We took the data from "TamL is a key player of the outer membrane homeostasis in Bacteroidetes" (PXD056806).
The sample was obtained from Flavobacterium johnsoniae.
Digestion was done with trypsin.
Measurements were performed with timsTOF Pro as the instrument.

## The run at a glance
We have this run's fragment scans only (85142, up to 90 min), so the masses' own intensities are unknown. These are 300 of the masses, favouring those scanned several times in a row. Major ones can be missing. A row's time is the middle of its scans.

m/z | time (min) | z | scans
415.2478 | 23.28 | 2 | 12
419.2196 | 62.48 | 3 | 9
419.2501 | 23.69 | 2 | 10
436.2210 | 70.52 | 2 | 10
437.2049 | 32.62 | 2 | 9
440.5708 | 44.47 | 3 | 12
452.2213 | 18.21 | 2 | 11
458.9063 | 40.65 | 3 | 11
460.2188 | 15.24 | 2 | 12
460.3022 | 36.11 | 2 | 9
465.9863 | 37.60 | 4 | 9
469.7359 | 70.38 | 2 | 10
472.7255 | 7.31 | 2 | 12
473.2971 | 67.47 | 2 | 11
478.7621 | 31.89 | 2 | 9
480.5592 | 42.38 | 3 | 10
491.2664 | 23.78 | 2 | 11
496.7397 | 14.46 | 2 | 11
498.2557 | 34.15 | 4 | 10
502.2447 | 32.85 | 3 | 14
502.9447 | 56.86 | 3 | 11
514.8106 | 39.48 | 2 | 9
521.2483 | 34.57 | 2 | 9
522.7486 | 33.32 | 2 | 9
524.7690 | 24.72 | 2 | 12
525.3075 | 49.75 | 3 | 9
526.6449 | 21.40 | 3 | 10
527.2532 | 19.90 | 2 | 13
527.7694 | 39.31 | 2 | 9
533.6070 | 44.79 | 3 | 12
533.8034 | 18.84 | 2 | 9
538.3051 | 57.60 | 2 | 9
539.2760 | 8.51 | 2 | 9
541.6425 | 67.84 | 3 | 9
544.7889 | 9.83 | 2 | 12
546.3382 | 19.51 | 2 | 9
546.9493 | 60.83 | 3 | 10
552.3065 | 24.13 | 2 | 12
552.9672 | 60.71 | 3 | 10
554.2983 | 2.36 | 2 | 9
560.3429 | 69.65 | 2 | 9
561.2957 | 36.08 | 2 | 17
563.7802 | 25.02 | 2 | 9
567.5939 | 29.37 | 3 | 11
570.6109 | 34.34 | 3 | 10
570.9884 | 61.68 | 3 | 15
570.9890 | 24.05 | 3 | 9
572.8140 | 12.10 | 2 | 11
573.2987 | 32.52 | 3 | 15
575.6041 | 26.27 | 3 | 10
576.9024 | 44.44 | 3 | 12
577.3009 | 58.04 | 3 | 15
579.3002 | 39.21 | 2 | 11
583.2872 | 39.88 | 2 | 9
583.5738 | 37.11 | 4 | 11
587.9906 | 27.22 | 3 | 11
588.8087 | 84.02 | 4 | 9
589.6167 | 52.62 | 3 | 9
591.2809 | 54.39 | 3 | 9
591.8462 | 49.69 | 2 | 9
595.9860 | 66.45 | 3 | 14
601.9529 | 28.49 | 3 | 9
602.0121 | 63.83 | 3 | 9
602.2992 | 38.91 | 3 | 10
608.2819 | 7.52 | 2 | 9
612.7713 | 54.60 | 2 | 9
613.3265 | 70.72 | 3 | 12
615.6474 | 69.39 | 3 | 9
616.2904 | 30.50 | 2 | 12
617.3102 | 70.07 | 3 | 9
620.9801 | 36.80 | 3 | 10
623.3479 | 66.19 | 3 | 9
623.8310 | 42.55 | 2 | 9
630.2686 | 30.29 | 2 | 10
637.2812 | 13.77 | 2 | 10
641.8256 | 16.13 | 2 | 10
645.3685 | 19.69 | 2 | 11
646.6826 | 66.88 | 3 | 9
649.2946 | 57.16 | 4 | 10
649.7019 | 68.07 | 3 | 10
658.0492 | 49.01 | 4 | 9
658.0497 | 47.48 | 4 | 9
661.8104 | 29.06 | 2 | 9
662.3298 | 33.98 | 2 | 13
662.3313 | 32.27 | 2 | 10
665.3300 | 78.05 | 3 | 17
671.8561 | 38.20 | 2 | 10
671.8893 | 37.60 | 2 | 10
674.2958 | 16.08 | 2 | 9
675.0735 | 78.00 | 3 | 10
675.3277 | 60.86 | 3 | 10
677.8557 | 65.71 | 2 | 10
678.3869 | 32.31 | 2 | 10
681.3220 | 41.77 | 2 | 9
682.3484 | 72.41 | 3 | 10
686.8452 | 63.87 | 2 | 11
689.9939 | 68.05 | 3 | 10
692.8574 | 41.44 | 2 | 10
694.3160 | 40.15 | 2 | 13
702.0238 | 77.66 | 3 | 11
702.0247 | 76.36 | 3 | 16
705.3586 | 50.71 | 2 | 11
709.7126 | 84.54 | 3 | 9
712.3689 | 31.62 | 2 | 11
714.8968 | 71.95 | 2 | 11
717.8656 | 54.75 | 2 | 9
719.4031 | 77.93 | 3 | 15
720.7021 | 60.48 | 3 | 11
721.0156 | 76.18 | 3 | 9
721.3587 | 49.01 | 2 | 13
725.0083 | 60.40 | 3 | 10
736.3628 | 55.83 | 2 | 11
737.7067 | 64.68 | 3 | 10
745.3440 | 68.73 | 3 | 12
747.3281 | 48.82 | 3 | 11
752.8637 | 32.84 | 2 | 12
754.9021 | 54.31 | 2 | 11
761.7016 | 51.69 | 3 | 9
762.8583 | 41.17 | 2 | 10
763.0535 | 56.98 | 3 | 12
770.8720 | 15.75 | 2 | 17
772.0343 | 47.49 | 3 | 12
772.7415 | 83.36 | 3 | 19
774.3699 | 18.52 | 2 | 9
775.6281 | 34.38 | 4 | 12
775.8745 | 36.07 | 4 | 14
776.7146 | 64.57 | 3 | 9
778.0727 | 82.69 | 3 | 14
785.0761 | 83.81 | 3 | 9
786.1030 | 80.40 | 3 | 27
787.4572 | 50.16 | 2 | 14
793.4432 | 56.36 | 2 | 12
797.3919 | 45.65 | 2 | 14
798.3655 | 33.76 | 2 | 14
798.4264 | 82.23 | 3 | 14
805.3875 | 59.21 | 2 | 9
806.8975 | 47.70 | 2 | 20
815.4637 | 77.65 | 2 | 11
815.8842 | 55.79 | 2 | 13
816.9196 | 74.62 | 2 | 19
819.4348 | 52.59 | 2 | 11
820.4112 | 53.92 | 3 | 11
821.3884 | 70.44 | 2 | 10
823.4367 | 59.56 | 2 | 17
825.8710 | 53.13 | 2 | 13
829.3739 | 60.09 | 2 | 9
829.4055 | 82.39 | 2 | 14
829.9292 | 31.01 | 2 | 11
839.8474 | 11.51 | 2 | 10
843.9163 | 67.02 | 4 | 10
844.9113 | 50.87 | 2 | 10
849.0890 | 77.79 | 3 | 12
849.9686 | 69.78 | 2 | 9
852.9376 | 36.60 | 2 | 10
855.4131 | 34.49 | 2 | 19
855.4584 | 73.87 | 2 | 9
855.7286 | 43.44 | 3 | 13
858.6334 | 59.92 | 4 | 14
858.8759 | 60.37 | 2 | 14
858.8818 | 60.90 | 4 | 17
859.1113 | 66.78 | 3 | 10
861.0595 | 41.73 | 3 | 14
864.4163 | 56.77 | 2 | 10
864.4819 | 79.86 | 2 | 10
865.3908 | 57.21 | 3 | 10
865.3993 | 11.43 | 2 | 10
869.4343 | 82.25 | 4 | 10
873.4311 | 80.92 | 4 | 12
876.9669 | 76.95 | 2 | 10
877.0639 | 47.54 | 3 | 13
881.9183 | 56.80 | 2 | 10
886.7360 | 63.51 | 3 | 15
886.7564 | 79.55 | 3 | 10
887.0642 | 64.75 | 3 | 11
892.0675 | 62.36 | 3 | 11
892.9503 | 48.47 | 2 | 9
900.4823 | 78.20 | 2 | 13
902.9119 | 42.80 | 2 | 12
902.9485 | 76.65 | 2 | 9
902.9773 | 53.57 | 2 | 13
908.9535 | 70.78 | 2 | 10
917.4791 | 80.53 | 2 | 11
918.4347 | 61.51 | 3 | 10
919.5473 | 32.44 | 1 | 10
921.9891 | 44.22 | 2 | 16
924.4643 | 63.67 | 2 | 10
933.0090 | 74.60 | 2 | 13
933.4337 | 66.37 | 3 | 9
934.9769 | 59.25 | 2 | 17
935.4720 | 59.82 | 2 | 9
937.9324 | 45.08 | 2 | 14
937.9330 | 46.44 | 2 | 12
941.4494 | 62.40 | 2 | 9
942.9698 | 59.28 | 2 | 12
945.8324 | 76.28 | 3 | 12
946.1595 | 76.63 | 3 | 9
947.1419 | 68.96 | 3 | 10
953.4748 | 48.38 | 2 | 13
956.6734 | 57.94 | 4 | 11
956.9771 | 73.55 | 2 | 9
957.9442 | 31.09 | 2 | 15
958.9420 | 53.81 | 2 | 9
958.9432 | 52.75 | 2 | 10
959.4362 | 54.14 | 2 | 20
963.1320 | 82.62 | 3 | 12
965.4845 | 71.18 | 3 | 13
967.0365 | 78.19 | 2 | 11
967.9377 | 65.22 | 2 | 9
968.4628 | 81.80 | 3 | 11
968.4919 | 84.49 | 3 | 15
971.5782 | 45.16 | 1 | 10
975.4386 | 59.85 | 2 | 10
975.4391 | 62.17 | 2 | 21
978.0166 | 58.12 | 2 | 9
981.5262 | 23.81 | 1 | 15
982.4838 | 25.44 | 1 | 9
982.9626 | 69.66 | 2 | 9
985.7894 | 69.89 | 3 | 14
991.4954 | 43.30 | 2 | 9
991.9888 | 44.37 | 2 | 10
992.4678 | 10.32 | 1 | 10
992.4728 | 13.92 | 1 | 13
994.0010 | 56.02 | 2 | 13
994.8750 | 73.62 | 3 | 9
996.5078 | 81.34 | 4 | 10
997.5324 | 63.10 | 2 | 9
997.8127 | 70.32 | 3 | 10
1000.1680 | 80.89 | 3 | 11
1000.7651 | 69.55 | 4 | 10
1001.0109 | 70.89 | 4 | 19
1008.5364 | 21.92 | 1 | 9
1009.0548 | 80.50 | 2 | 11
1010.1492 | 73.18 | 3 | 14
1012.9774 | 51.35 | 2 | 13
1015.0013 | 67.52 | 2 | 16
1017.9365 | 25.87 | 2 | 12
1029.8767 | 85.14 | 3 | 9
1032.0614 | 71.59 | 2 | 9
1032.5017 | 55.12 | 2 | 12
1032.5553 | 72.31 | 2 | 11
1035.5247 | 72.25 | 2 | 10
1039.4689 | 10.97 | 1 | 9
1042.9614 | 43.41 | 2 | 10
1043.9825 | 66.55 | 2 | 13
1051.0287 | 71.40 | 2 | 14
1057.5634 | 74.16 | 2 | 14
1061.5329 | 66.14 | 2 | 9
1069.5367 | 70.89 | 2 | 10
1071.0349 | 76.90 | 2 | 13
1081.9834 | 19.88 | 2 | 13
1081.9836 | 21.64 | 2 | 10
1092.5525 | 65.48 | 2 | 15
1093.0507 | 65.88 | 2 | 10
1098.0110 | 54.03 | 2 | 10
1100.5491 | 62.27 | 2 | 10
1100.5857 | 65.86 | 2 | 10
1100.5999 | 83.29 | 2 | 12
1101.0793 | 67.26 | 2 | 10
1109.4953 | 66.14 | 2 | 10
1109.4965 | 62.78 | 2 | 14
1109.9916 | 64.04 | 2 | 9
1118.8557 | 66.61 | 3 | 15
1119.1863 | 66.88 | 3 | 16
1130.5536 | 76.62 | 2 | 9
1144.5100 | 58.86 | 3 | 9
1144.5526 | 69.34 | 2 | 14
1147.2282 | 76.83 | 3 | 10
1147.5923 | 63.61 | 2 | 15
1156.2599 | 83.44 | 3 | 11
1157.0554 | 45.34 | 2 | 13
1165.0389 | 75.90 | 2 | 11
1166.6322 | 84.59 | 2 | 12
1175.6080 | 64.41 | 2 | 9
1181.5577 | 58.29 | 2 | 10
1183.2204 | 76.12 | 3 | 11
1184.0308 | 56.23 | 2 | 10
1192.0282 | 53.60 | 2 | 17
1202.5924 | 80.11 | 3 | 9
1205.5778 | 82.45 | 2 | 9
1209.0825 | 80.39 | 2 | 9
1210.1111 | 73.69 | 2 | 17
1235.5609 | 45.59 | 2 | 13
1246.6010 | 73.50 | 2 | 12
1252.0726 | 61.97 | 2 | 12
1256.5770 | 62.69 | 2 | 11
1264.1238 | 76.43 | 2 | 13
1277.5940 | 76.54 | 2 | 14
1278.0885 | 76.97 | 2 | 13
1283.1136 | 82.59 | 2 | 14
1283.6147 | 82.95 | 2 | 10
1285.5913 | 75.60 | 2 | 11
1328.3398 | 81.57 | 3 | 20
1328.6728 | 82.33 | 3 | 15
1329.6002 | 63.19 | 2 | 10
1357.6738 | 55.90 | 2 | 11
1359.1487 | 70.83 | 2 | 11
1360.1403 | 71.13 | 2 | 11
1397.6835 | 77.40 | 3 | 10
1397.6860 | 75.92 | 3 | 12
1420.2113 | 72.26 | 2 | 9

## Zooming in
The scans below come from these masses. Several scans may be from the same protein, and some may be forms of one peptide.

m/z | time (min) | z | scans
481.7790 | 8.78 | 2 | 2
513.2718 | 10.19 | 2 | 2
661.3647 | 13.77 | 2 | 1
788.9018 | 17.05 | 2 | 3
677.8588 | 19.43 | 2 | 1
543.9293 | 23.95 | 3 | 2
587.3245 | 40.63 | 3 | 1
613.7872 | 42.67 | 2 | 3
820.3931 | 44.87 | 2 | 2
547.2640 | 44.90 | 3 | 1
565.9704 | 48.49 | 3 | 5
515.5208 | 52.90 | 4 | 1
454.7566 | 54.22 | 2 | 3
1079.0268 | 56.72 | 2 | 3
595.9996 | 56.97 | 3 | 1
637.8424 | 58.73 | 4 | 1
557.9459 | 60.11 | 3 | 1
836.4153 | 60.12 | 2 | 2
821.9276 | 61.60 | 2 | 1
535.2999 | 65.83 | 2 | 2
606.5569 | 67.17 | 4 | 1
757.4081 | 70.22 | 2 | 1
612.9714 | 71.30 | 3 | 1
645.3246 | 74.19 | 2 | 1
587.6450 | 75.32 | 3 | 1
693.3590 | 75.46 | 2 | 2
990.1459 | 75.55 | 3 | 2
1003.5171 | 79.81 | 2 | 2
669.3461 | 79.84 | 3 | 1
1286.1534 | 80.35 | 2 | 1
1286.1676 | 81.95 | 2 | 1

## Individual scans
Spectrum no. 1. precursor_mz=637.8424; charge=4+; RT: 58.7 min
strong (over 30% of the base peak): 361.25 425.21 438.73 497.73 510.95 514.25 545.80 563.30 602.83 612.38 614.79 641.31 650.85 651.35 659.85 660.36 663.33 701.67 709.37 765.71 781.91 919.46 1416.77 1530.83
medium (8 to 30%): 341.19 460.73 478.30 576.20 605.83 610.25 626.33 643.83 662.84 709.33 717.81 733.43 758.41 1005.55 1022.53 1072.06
Top hit: LFTKENDAVLVDLGNGNHHIITK (confidence 0.90)
Source protein: Cystathionine beta-synthase (SAMN05444388_11363, A0A1M5U9R4)
Marked peaks:
- y3, 361.25
- y10++, 545.80
- y12++, 659.85
- y13++, 709.37
- y14, 1530.83
- y14+++, 510.95
- b8, 919.46
- b14++, 758.41
- y12-H2O++, 650.85
- y12-NH3++, 651.35
- y12++ M+1, 660.36

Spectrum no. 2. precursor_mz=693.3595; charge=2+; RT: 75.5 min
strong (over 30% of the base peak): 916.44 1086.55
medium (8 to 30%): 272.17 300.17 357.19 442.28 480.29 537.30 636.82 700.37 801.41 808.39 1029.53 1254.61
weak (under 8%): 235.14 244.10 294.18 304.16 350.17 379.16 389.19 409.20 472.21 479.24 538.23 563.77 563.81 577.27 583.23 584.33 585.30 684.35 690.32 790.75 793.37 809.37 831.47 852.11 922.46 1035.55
Top hit: IWGIDTYGSVFK (confidence 0.99)
Source protein: Cystathionine beta-synthase (SAMN05444388_11363, A0A1M5U9R4)
Marked peaks:
- y2, 294.18
- y4, 480.29
- y5, 537.30
- y6, 700.37
- y7, 801.41
- y8, 916.44
- y9, 1029.53
- y10, 1086.55
- y11++, 636.82
- b2, 300.17
- b3, 357.19
- b5, 585.30
- y11-H2O, 1254.61
- a2, 272.17
- precursor-H2O++, 684.35

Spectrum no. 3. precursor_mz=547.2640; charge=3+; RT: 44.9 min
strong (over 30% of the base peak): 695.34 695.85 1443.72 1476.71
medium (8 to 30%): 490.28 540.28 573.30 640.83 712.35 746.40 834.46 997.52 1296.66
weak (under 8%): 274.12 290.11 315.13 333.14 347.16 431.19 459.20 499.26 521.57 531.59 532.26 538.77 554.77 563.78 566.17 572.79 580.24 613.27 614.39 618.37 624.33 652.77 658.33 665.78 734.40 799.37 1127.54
Top hit: YSGSTFYTDKPFAR (confidence 0.99)
Source protein: Hypothetical lipoprotein (Fjoh_1485, A5FJV5)
Marked peaks:
- y4, 490.28
- y5, 618.37
- y7, 834.46
- y8, 997.52
- y8++, 499.26
- y9++, 572.79
- y12++, 695.34
- y13, 1476.71
- y9-NH3, 1127.54
- y9-H2O++, 563.78
- y11-NH3++, 658.33
- b3-H2O, 290.11
- y12++ M+1, 695.85

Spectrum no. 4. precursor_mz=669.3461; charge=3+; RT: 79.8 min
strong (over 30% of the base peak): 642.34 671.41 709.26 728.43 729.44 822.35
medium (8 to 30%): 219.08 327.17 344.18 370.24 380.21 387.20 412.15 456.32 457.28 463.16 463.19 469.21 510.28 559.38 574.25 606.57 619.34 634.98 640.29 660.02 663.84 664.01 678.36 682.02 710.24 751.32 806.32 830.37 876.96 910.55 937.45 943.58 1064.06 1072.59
Top hit: MDFSNNILETIGNTPLVK (confidence 0.90)
Source protein: Cystathionine beta-synthase (SAMN05444388_11363, A0A1M5U9R4)
Marked peaks:
- y4, 456.32
- y6, 671.41
- y7, 728.43
- b6, 709.26
- b7, 822.35
- b4-H2O, 463.16
- a2, 219.08
- internal LET, 344.18
- internal FSNN, 463.19

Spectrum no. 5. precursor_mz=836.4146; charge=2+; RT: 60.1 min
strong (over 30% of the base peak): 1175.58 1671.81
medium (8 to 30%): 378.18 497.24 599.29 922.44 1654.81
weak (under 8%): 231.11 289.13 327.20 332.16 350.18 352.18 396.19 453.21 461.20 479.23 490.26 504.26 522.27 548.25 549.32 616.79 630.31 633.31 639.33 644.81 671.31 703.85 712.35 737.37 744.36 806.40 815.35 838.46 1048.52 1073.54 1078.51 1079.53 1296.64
Top hit: FTFTPGVSVHSYAMK (confidence 0.90)
Source protein: Hypothetical lipoprotein (Fjoh_1485, A5FJV5)
Marked peaks:
- y5, 599.29
- y8, 922.44
- y11, 1175.58
- y13++, 712.35
- b3, 396.19
- b4, 497.24
- b10, 1073.54
- y3-NH3, 332.16
- y8-NH3++, 453.21
- y12-NH3++, 630.31
- y13-NH3++, 703.85
- b2-H2O, 231.11
- b3-H2O, 378.18
- b4-H2O, 479.23
- precursor, 1671.81

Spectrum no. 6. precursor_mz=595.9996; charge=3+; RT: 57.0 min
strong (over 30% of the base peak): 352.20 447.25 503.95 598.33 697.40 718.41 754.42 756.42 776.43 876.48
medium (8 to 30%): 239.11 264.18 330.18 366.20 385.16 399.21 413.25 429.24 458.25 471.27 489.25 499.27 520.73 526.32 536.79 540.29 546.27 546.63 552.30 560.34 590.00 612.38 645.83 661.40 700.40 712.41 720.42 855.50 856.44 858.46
Top hit: ITHFVVGVGTGGTISGVGK (confidence 0.99)
Source protein: Cystathionine beta-synthase (SAMN05444388_11363, A0A1M5U9R4)
Marked peaks:
- y5, 447.25
- y6, 560.34
- y7, 661.40
- y8, 718.41
- y10, 876.48
- b3, 352.20
- b4, 499.27
- b5, 598.33
- b6, 697.40
- b7, 754.42
- y5-H2O, 429.24
- y8-H2O, 700.40
- y10-H2O, 858.46
- y11-H2O++, 458.25
- y13-NH3++, 536.79
- a4, 471.27
- precursor-H2O+++, 590.00

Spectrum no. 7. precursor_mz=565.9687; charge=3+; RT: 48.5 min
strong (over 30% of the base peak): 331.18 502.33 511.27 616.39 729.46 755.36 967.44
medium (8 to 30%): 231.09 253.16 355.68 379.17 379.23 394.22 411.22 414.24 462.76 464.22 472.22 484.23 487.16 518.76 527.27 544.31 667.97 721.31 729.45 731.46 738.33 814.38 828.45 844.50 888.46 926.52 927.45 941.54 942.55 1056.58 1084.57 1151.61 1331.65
Top hit: LRPC(cam)NNPDINTIIR (confidence 0.90)
Source protein: Phosphatase PAP2 family protein (BKM63_09885, A0A1J7BTD1)
Marked peaks:
- y4, 502.33
- y5, 616.39
- y6, 729.46
- y7, 844.50
- y8, 941.54
- b4, 527.27
- b6, 755.36
- b8, 967.44
- b8++, 484.23
- y7-NH3++, 414.24
- y8-NH3++, 462.76
- y10-H2O, 1151.61
- b6-NH3, 738.33
- y8 M+1, 942.55

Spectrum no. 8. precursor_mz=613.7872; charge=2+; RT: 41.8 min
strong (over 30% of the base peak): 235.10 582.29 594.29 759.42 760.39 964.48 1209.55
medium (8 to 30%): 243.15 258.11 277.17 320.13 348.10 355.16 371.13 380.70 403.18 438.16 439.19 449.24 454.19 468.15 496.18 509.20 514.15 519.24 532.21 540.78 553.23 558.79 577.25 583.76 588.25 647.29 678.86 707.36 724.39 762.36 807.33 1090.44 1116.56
Top hit: FDGFIQDEQK (confidence 0.90)
Source protein: Hypothetical lipoprotein (Fjoh_1485, A5FJV5)
Marked peaks:
- y4, 519.24
- y5, 647.29
- y6, 760.39
- y6++, 380.70
- y8, 964.48
- b3, 320.13

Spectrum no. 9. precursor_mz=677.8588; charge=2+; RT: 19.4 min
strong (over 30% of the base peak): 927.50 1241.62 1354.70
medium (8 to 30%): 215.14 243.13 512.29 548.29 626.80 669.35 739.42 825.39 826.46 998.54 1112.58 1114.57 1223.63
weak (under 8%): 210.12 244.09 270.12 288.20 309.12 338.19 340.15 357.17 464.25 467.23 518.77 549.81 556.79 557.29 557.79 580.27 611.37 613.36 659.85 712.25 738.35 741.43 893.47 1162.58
Top hit: LENATSQVHSLR (confidence 0.99)
Source protein: Hypothetical lipoprotein (Fjoh_1485, A5FJV5)
Marked peaks:
- y2, 288.20
- y4, 512.29
- y5, 611.37
- y6, 739.42
- y7, 826.46
- y8, 927.50
- y8++, 464.25
- y9, 998.54
- y10, 1112.58
- y10++, 556.79
- y11, 1241.62
- b2, 243.13
- b3, 357.17
- y10-NH3++, 548.29
- y11-H2O, 1223.63
- b3-NH3, 340.15
- b11-H2O, 1162.58
- a2, 215.14
- precursor-NH3++, 669.35
- precursor, 1354.70
- internal EN, 244.09

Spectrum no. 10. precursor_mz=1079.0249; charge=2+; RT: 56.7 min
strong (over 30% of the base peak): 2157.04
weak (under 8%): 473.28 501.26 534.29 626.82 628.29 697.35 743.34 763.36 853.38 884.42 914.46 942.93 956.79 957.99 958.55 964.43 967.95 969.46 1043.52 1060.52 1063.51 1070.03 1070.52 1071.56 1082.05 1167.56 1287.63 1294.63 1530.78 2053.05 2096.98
Top hit: QDPTSVNQNLSLYYTQSAK (confidence 0.60)
Source protein: Hypothetical lipoprotein (Fjoh_1485, A5FJV5), if the peptide is right
Marked peaks:
- y5, 534.29
- y6, 697.35
- y9, 1060.52
- b6, 628.29
- y9-NH3, 1043.52
- b8-NH3, 853.38
- precursor-H2O++, 1070.03
- precursor-NH3++, 1070.52
- precursor, 2157.04

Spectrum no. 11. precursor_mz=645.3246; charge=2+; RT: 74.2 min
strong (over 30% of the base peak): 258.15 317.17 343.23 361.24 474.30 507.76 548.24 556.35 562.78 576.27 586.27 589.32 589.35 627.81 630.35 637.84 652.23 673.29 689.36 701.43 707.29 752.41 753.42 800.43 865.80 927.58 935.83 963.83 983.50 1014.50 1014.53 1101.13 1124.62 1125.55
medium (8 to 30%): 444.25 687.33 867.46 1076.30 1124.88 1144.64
Top hit: FQFDYDILTK (confidence 0.99)
Source protein: Hypothetical lipoprotein (Fjoh_1485, A5FJV5)
Marked peaks:
- y3, 361.24
- y5, 589.35
- y6, 752.41
- y7, 867.46
- y8, 1014.53
- y8++, 507.76
- y3-H2O, 343.23
- y9-NH3, 1125.55
- y9-H2O++, 562.78

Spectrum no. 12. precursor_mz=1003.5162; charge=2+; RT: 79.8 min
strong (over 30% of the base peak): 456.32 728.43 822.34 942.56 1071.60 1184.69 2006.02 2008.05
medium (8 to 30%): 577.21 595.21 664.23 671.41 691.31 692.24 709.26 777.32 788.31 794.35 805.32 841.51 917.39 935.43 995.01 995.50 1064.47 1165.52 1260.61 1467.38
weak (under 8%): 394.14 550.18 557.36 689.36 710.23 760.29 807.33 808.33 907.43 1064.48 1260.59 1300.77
Same neutral mass as scan 4, at another charge and at about the same time. The peaks in common include that scan's b6, b7, y4, y6 and y7.
Top hit: MDFSNNILETIGNTPLVK (confidence 0.99)
Source protein: Cystathionine beta-synthase (SAMN05444388_11363, A0A1M5U9R4)
Marked peaks:
- y4, 456.32
- y5, 557.36
- y6, 671.41
- y7, 728.43
- y8, 841.51
- y9, 942.56
- y10, 1071.60
- y11, 1184.69
- b3, 394.14
- b5, 595.21
- b6, 709.26
- b7, 822.34
- b8, 935.43
- b9, 1064.47
- b10, 1165.52
- b5-H2O, 577.21
- b6-NH3, 692.24
- b7-NH3, 805.32
- b11-H2O, 1260.59
- a8, 907.43
- precursor-NH3++, 995.01
- precursor, 2006.02

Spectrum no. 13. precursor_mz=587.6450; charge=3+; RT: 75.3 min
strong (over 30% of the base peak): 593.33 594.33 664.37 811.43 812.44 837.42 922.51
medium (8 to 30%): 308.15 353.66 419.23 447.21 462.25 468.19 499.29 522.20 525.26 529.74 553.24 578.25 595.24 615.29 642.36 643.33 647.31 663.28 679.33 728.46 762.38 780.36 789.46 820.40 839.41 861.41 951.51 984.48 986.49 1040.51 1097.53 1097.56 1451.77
Top hit: IAIHDETGLFAADFLK (confidence 0.90)
Source protein: ABC-2 type transport system permease protein (SAMN05444388_102629, A0A1M5JPE8)
Marked peaks:
- y5, 593.33
- y6, 664.37
- y7, 811.43
- b6, 679.33
- b8, 837.42
- b10, 1097.56
- b7-H2O, 762.38
- internal TGLF, 419.23

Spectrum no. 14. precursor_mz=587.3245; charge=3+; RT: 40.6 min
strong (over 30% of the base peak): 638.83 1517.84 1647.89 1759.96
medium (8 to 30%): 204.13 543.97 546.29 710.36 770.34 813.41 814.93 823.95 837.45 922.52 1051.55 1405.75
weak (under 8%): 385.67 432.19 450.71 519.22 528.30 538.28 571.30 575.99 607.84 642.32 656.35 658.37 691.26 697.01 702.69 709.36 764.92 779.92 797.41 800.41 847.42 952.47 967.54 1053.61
Top hit: no reliable match

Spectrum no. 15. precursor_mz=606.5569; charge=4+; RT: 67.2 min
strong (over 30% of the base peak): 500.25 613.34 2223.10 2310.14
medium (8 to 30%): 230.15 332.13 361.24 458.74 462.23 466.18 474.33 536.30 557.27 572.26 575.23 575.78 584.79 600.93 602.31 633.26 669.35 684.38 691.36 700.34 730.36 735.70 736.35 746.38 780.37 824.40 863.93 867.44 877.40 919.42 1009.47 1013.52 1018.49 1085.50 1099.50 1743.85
Top hit: LSSTYKPNDKFQFDYDILTK (confidence 0.90)
Source protein: Hypothetical lipoprotein (Fjoh_1485, A5FJV5)
Marked peaks:
- y3, 361.24
- y4, 474.33
- y7, 867.44
- y14, 1743.85
- y18, 2223.10
- y19, 2310.14
- y2-H2O, 230.15

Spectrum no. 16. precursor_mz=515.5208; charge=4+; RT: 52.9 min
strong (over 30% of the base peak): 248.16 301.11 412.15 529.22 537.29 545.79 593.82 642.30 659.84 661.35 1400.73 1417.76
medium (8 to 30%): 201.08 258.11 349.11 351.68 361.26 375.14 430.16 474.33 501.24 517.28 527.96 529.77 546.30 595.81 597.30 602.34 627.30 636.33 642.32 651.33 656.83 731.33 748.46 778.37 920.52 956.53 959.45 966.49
Top hit: ENDAVLVDLGNGNHHIITK (confidence 0.99)
Source protein: Cystathionine beta-synthase (SAMN05444388_11363, A0A1M5U9R4)
Marked peaks:
- y2, 248.16
- y4, 474.33
- y6, 748.46
- y9++, 517.28
- y10++, 545.79
- y11++, 602.34
- y12++, 659.84
- y13, 1417.76
- b4, 430.16
- b5, 529.22
- b6, 642.30
- y10-NH3++, 537.29
- y11-NH3++, 593.82
- y12-NH3++, 651.33
- y13-NH3, 1400.73
- b4-H2O, 412.15
- internal NDA, 301.11

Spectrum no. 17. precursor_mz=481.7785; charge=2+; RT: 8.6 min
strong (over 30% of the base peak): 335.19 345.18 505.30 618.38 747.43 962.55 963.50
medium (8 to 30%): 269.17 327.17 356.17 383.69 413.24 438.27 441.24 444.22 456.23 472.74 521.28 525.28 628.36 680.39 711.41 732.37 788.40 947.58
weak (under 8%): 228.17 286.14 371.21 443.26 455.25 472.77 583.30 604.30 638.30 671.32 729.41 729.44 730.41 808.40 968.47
Top hit: SKEIAVSTK (confidence 0.99)
Source protein: Hypothetical lipoprotein (Fjoh_1485, A5FJV5)
Marked peaks:
- y3, 335.19
- y5, 505.30
- y6, 618.38
- y7, 747.43
- y8++, 438.27
- b3, 345.18
- b6, 628.36
- y7-H2O, 729.41
- y7-NH3, 730.41
- b3-H2O, 327.17
- b4-NH3, 441.24
- precursor-H2O++, 472.77
- precursor, 962.55
- internal EIAV, 413.24

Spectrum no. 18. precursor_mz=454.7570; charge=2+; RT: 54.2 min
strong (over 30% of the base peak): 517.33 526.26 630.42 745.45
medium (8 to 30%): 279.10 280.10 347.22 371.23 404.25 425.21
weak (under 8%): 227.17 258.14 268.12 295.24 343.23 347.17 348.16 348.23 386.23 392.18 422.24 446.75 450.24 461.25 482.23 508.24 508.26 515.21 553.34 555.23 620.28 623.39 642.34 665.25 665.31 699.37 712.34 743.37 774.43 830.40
Top hit: YDIIGSIK (confidence 0.99)
Source protein: Cystathionine beta-synthase (SAMN05444388_11363, A0A1M5U9R4)
Marked peaks:
- y4, 404.25
- y5, 517.33
- y6, 630.42
- y7, 745.45
- b2, 279.10
- b3, 392.18
- internal II, 227.17
- internal IGS, 258.14
- internal IIGS, 371.23

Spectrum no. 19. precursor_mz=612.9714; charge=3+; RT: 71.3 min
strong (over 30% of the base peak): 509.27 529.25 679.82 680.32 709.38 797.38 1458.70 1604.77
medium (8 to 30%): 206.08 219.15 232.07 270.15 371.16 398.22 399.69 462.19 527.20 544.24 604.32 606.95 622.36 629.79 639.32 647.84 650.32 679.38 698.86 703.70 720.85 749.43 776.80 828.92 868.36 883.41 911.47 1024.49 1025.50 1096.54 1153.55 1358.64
Top hit: ESVVNNVADAESIFTNK (confidence 0.90)
Source protein: Hypothetical lipoprotein (Fjoh_1485, A5FJV5)
Marked peaks:
- y4, 509.27
- y5, 622.36
- y6, 709.38
- y9, 1024.49
- b5, 529.25
- b14-NH3, 1458.70

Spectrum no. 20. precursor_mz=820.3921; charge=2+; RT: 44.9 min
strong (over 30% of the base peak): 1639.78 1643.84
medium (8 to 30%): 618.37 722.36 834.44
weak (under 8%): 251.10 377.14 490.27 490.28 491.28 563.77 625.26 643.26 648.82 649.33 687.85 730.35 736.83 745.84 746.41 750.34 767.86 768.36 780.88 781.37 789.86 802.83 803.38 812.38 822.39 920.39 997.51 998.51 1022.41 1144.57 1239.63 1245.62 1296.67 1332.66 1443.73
The same neutral mass as scan 3, at another charge and at about the same time. The peaks in common include scan 3's y5, y7 and y8.
Top hit: YSGSTFYTDKPFAR (confidence 0.99)
Source protein: Hypothetical lipoprotein (Fjoh_1485, A5FJV5)
Marked peaks:
- y5, 618.37
- y7, 834.44
- y8, 997.51
- y9, 1144.57
- y10, 1245.62
- y11, 1332.66
- b2, 251.10
- b6, 643.26
- b9, 1022.41
- b6-H2O, 625.26

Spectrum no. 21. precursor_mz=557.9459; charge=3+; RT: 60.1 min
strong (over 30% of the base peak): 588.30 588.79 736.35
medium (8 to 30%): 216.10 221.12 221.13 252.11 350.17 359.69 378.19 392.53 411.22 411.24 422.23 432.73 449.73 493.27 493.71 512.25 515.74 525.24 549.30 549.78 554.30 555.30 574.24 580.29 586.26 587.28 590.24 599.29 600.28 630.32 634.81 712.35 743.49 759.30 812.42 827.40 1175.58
The same neutral mass as scan 5, in a different charge state and at about the same time. The peaks in common include that scan's y5, y11 and y13++.
Top hit: FTFTPGVSVHSYAMK (confidence 0.90)
Source protein: Hypothetical lipoprotein (Fjoh_1485, A5FJV5)
Marked peaks:
- y4, 512.25
- y5, 599.29
- y6, 736.35
- y11, 1175.58
- y11++, 588.30
- y13++, 712.35
- y12-NH3++, 630.32
- b3-H2O, 378.19
- a2, 221.13

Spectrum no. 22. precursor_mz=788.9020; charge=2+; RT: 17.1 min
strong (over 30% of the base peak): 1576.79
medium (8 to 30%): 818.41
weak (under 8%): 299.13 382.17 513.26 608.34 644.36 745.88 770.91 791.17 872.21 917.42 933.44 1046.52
Top hit: SQTTILDSGDQQKR (confidence 0.60)
Source protein: Hypothetical lipoprotein (Fjoh_1485, A5FJV5), if the peptide is right
Marked peaks:
- y7, 818.41
- y8, 933.44
- y9, 1046.52
- b6, 644.36
- b3-H2O, 299.13
- b5-H2O, 513.26
- precursor, 1576.79

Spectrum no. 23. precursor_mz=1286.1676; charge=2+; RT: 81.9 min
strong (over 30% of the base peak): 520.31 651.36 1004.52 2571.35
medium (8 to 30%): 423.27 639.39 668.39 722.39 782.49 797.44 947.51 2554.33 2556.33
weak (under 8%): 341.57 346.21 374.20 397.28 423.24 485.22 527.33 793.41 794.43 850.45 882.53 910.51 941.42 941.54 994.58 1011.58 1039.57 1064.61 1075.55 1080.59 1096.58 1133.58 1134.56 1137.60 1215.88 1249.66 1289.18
Top hit: AEVLLIAAETANELEGPGAAMPYLK (confidence 0.90)
Source protein: RagB/SusD domain protein (Fjoh_0184, A5FNK0)
Marked peaks:
- y3, 423.27
- y4, 520.31
- y5, 651.36
- y6, 722.39
- y7, 793.41
- y8, 850.45
- y9, 947.51
- y10, 1004.52
- y11, 1133.58
- b9, 910.51
- b10, 1011.58
- b11-H2O, 1064.61
- a9, 882.53
- precursor, 2571.35

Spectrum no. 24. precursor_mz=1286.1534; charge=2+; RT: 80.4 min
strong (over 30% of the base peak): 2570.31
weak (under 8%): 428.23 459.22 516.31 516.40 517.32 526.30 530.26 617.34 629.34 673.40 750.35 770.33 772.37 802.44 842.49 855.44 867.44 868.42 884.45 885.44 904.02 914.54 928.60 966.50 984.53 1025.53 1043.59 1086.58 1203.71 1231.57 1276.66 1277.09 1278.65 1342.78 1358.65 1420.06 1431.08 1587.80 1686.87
Top hit: TEN(deam)IAQNIVMDGAGIELEGVEIVR (confidence 0.85)
Source protein: Hypothetical lipoprotein (Fjoh_1485, A5FJV5)
Marked peaks:
- y4, 516.31
- y8, 914.54
- y9, 1043.59
- y15, 1587.80
- y16, 1686.87
- b4, 459.22
- b5, 530.26
- b7, 772.37
- b8, 885.44
- b9, 984.53
- b13, 1358.65
- b8-H2O, 867.44
- b8-NH3, 868.42
- b9-H2O, 966.50

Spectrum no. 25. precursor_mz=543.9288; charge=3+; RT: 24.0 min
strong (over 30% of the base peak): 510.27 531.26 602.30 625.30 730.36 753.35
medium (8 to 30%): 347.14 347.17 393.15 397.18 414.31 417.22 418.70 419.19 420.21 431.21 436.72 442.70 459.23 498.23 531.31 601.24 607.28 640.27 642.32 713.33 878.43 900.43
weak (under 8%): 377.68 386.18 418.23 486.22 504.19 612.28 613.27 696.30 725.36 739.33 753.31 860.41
Top hit: HTSAIDQFQANGANR (confidence 0.99)
Source protein: RagB/SusD domain protein (Fjoh_0184, A5FNK0)
Marked peaks:
- y4, 417.22
- y5, 531.26
- y6, 602.30
- y7, 730.36
- b4, 397.18
- b5, 510.27
- b6, 625.30
- b7, 753.35
- b8, 900.43
- b11++, 607.28
- y7-NH3, 713.33
- y8-NH3, 860.41
- a7, 725.36
- internal FQA, 347.17

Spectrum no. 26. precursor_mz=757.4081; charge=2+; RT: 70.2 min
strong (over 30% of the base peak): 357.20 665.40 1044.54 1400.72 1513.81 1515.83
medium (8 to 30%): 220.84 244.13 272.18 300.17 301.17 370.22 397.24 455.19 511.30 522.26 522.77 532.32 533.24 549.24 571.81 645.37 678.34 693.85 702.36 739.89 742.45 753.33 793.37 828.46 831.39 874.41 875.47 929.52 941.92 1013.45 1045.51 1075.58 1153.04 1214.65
Relative to scan 2, this peptide measures about 128.10 Da heavier. Recurring here: that scan's b2 and b3. Moved by the same mass: that scan's y5 to 665.40 (y6 here), y6 to 828.46 (y7 here), y7 to 929.52 (y8 here), y8 to 1044.54 (y9 here), y10 to 1214.65 (y11 here).
Top hit: IWGIDTYGSVFKK (confidence 0.99)
Source protein: Cystathionine beta-synthase (SAMN05444388_11363, A0A1M5U9R4)
Marked peaks:
- y6, 665.40
- y7, 828.46
- y8, 929.52
- y9, 1044.54
- y9++, 522.77
- y11, 1214.65
- y12, 1400.72
- b2, 300.17
- b3, 357.20
- b7-H2O, 831.39
- a2, 272.18
- precursor, 1513.81
- internal GSV, 244.13

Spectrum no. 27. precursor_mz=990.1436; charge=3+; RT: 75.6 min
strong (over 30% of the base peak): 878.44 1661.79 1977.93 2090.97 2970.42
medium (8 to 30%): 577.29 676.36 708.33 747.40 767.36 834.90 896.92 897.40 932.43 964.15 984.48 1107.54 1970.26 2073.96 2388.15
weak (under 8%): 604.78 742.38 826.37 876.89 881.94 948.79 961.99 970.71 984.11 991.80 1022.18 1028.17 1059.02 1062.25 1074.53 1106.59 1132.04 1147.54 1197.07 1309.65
Top hit: FDGFIQDEQKNPLEMANIMAVNNTTK (confidence 0.90)
Source protein: Hypothetical lipoprotein (Fjoh_1485, A5FJV5)
Marked peaks:
- y5, 577.29
- y6, 676.36
- y7, 747.40
- y8, 878.44
- b6, 708.33
- b10++, 604.78
- b14, 1661.79
- b15++, 896.92
- b16++, 932.43
- b17, 1977.93
- b18, 2090.97
- b18-NH3, 2073.96
- precursor-NH3+++, 984.48

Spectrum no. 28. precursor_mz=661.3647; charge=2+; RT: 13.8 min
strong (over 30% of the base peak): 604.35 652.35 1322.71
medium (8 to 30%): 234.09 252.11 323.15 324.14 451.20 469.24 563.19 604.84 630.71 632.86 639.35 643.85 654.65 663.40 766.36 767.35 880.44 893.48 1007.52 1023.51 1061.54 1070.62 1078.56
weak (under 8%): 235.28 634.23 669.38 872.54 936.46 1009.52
Top hit: GGHAQVTDLKAPK (confidence 0.99)
Source protein: Ferritin (SAMN05444388_10861, A0A1M6PDM1)
Marked peaks:
- y10, 1070.62
- y11++, 604.35
- y12++, 632.86
- b3, 252.11
- b4, 323.15
- b5, 451.20
- b8, 766.36
- b10, 1007.52
- b11, 1078.56
- b11-NH3, 1061.54
- precursor-H2O++, 652.35

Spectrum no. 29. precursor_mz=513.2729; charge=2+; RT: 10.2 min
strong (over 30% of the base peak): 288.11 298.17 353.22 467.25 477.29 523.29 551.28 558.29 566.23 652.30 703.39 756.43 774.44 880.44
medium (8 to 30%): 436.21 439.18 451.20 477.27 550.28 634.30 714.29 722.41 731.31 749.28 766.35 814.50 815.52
Compared with scan 28, the neutral mass is about 296.18 Da lighter. Shared peaks include that scan's b5 and b8. Shifted by that mass: that scan's y10 to 774.44 (y7 here).
Top hit: GGHAQVTDLK (confidence 0.99)
Source protein: Ferritin (SAMN05444388_10861, A0A1M6PDM1)
Marked peaks:
- y6, 703.39
- y7, 774.44
- b5, 451.20
- b6, 550.28
- b8, 766.35
- y7-H2O, 756.43
- b7-NH3, 634.30

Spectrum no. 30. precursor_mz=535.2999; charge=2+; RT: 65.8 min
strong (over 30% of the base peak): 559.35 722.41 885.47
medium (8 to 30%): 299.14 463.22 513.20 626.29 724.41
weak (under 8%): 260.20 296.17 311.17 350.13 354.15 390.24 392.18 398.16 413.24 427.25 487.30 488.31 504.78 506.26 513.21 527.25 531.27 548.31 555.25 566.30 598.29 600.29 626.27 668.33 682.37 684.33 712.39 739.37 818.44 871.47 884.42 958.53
Top hit: AIYYADLLK (confidence 0.99)
Source protein: RagB/SusD domain protein (Fjoh_0184, A5FNK0)
Marked peaks:
- y2, 260.20
- y4, 488.31
- y5, 559.35
- y6, 722.41
- y7, 885.47
- internal YAD, 350.13
- internal ADLL, 413.24
- internal YADL, 463.22
- internal YYAD, 513.20

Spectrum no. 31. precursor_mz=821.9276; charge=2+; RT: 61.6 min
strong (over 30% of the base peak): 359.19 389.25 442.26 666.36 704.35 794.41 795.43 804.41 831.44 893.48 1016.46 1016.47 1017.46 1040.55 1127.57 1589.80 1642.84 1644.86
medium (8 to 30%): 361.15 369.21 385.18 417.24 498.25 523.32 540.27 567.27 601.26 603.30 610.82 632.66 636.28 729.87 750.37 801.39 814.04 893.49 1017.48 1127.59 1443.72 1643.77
Top hit: LATTESFVQNYTIR (confidence 0.99)
Source protein: Hypothetical lipoprotein (Fjoh_1485, A5FJV5)
Marked peaks:
- y3, 389.25
- y5, 666.36
- y6, 794.41
- y7, 893.48
- y8, 1040.55
- y9, 1127.59
- y12++, 729.87
- b6, 603.30
- b7, 750.37
- b5-H2O, 498.25
- b8-H2O, 831.44
- precursor, 1642.84

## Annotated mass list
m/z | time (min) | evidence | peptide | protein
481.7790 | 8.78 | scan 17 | SKEIAVSTK | Hypothetical lipoprotein (A5FJV5)
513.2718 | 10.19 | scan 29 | GGHAQVTDLK | Ferritin (A0A1M6PDM1)
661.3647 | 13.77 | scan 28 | GGHAQVTDLKAPK | Ferritin (A0A1M6PDM1)
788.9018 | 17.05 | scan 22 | SQTTILDSGDQQKR (uncertain) | Hypothetical lipoprotein (A5FJV5), if the peptide is right
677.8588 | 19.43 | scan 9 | LENATSQVHSLR | Hypothetical lipoprotein (A5FJV5)
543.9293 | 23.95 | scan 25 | HTSAIDQFQANGANR | RagB/SusD domain protein (A5FNK0)
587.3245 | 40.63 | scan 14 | unassigned | -
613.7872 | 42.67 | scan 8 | FDGFIQDEQK | Hypothetical lipoprotein (A5FJV5)
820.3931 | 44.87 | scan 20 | YSGSTFYTDKPFAR | Hypothetical lipoprotein (A5FJV5)
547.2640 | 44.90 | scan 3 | YSGSTFYTDKPFAR | Hypothetical lipoprotein (A5FJV5)
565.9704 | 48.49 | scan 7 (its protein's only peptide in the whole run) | LRPC(cam)NNPDINTIIR | Phosphatase PAP2 family protein (A0A1J7BTD1) (rests on one peptide)
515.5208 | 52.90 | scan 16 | ENDAVLVDLGNGNHHIITK | Cystathionine beta-synthase (A0A1M5U9R4)
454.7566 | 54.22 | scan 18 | YDIIGSIK | Cystathionine beta-synthase (A0A1M5U9R4)
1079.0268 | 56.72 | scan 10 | QDPTSVNQNLSLYYTQSAK (uncertain) | Hypothetical lipoprotein (A5FJV5), if the peptide is right
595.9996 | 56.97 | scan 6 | ITHFVVGVGTGGTISGVGK | Cystathionine beta-synthase (A0A1M5U9R4)
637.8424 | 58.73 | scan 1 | LFTKENDAVLVDLGNGNHHIITK | Cystathionine beta-synthase (A0A1M5U9R4)
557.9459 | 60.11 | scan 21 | FTFTPGVSVHSYAMK | Hypothetical lipoprotein (A5FJV5)
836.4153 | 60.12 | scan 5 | FTFTPGVSVHSYAMK | Hypothetical lipoprotein (A5FJV5)
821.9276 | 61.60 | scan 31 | LATTESFVQNYTIR | Hypothetical lipoprotein (A5FJV5)
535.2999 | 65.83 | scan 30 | AIYYADLLK | RagB/SusD domain protein (A5FNK0)
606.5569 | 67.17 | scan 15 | LSSTYKPNDKFQFDYDILTK | Hypothetical lipoprotein (A5FJV5)
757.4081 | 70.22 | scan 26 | IWGIDTYGSVFKK | Cystathionine beta-synthase (A0A1M5U9R4)
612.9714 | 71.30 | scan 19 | ESVVNNVADAESIFTNK | Hypothetical lipoprotein (A5FJV5)
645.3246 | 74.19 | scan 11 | FQFDYDILTK | Hypothetical lipoprotein (A5FJV5)
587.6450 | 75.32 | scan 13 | IAIHDETGLFAADFLK | ABC-2 type transport system permease protein (A0A1M5JPE8)
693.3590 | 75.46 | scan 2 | IWGIDTYGSVFK | Cystathionine beta-synthase (A0A1M5U9R4)
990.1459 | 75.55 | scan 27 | FDGFIQDEQKNPLEMANIMAVNNTTK | Hypothetical lipoprotein (A5FJV5)
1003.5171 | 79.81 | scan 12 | MDFSNNILETIGNTPLVK | Cystathionine beta-synthase (A0A1M5U9R4)
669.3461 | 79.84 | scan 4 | MDFSNNILETIGNTPLVK | Cystathionine beta-synthase (A0A1M5U9R4)
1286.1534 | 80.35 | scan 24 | TEN(deam)IAQNIVMDGAGIELEGVEIVR | Hypothetical lipoprotein (A5FJV5)
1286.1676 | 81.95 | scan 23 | AEVLLIAAETANELEGPGAAMPYLK | RagB/SusD domain protein (A5FNK0)

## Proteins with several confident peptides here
- Scans 1, 2, 4, 6, 12, 16, 18 and 26: 7 peptides of Cystathionine beta-synthase (SAMN05444388_11363, A0A1M5U9R4). These scans cover residues 1-18, 173-191, 202-214 and 423-453 of its 453 residues.
- Scans 3, 5, 8, 9, 11, 15, 17, 19, 20, 21, 24, 27 and 31: 11 peptides of Hypothetical lipoprotein (Fjoh_1485, A5FJV5). These scans cover residues 23-48, 83-115, 385-404, 417-433, 579-593, 659-670, 755-768 and 790-803 of its 895 residues. Scans 10 and 22 may belong here too.
- Scans 23, 25 and 30: 3 peptides of RagB/SusD domain protein (Fjoh_0184, A5FNK0). These scans cover residues 153-161, 319-333 and 415-439 of its 604 residues.
- Scans 28 and 29: 2 peptides of Ferritin (SAMN05444388_10861, A0A1M6PDM1). These scans cover residues 65-77 of its 172 residues.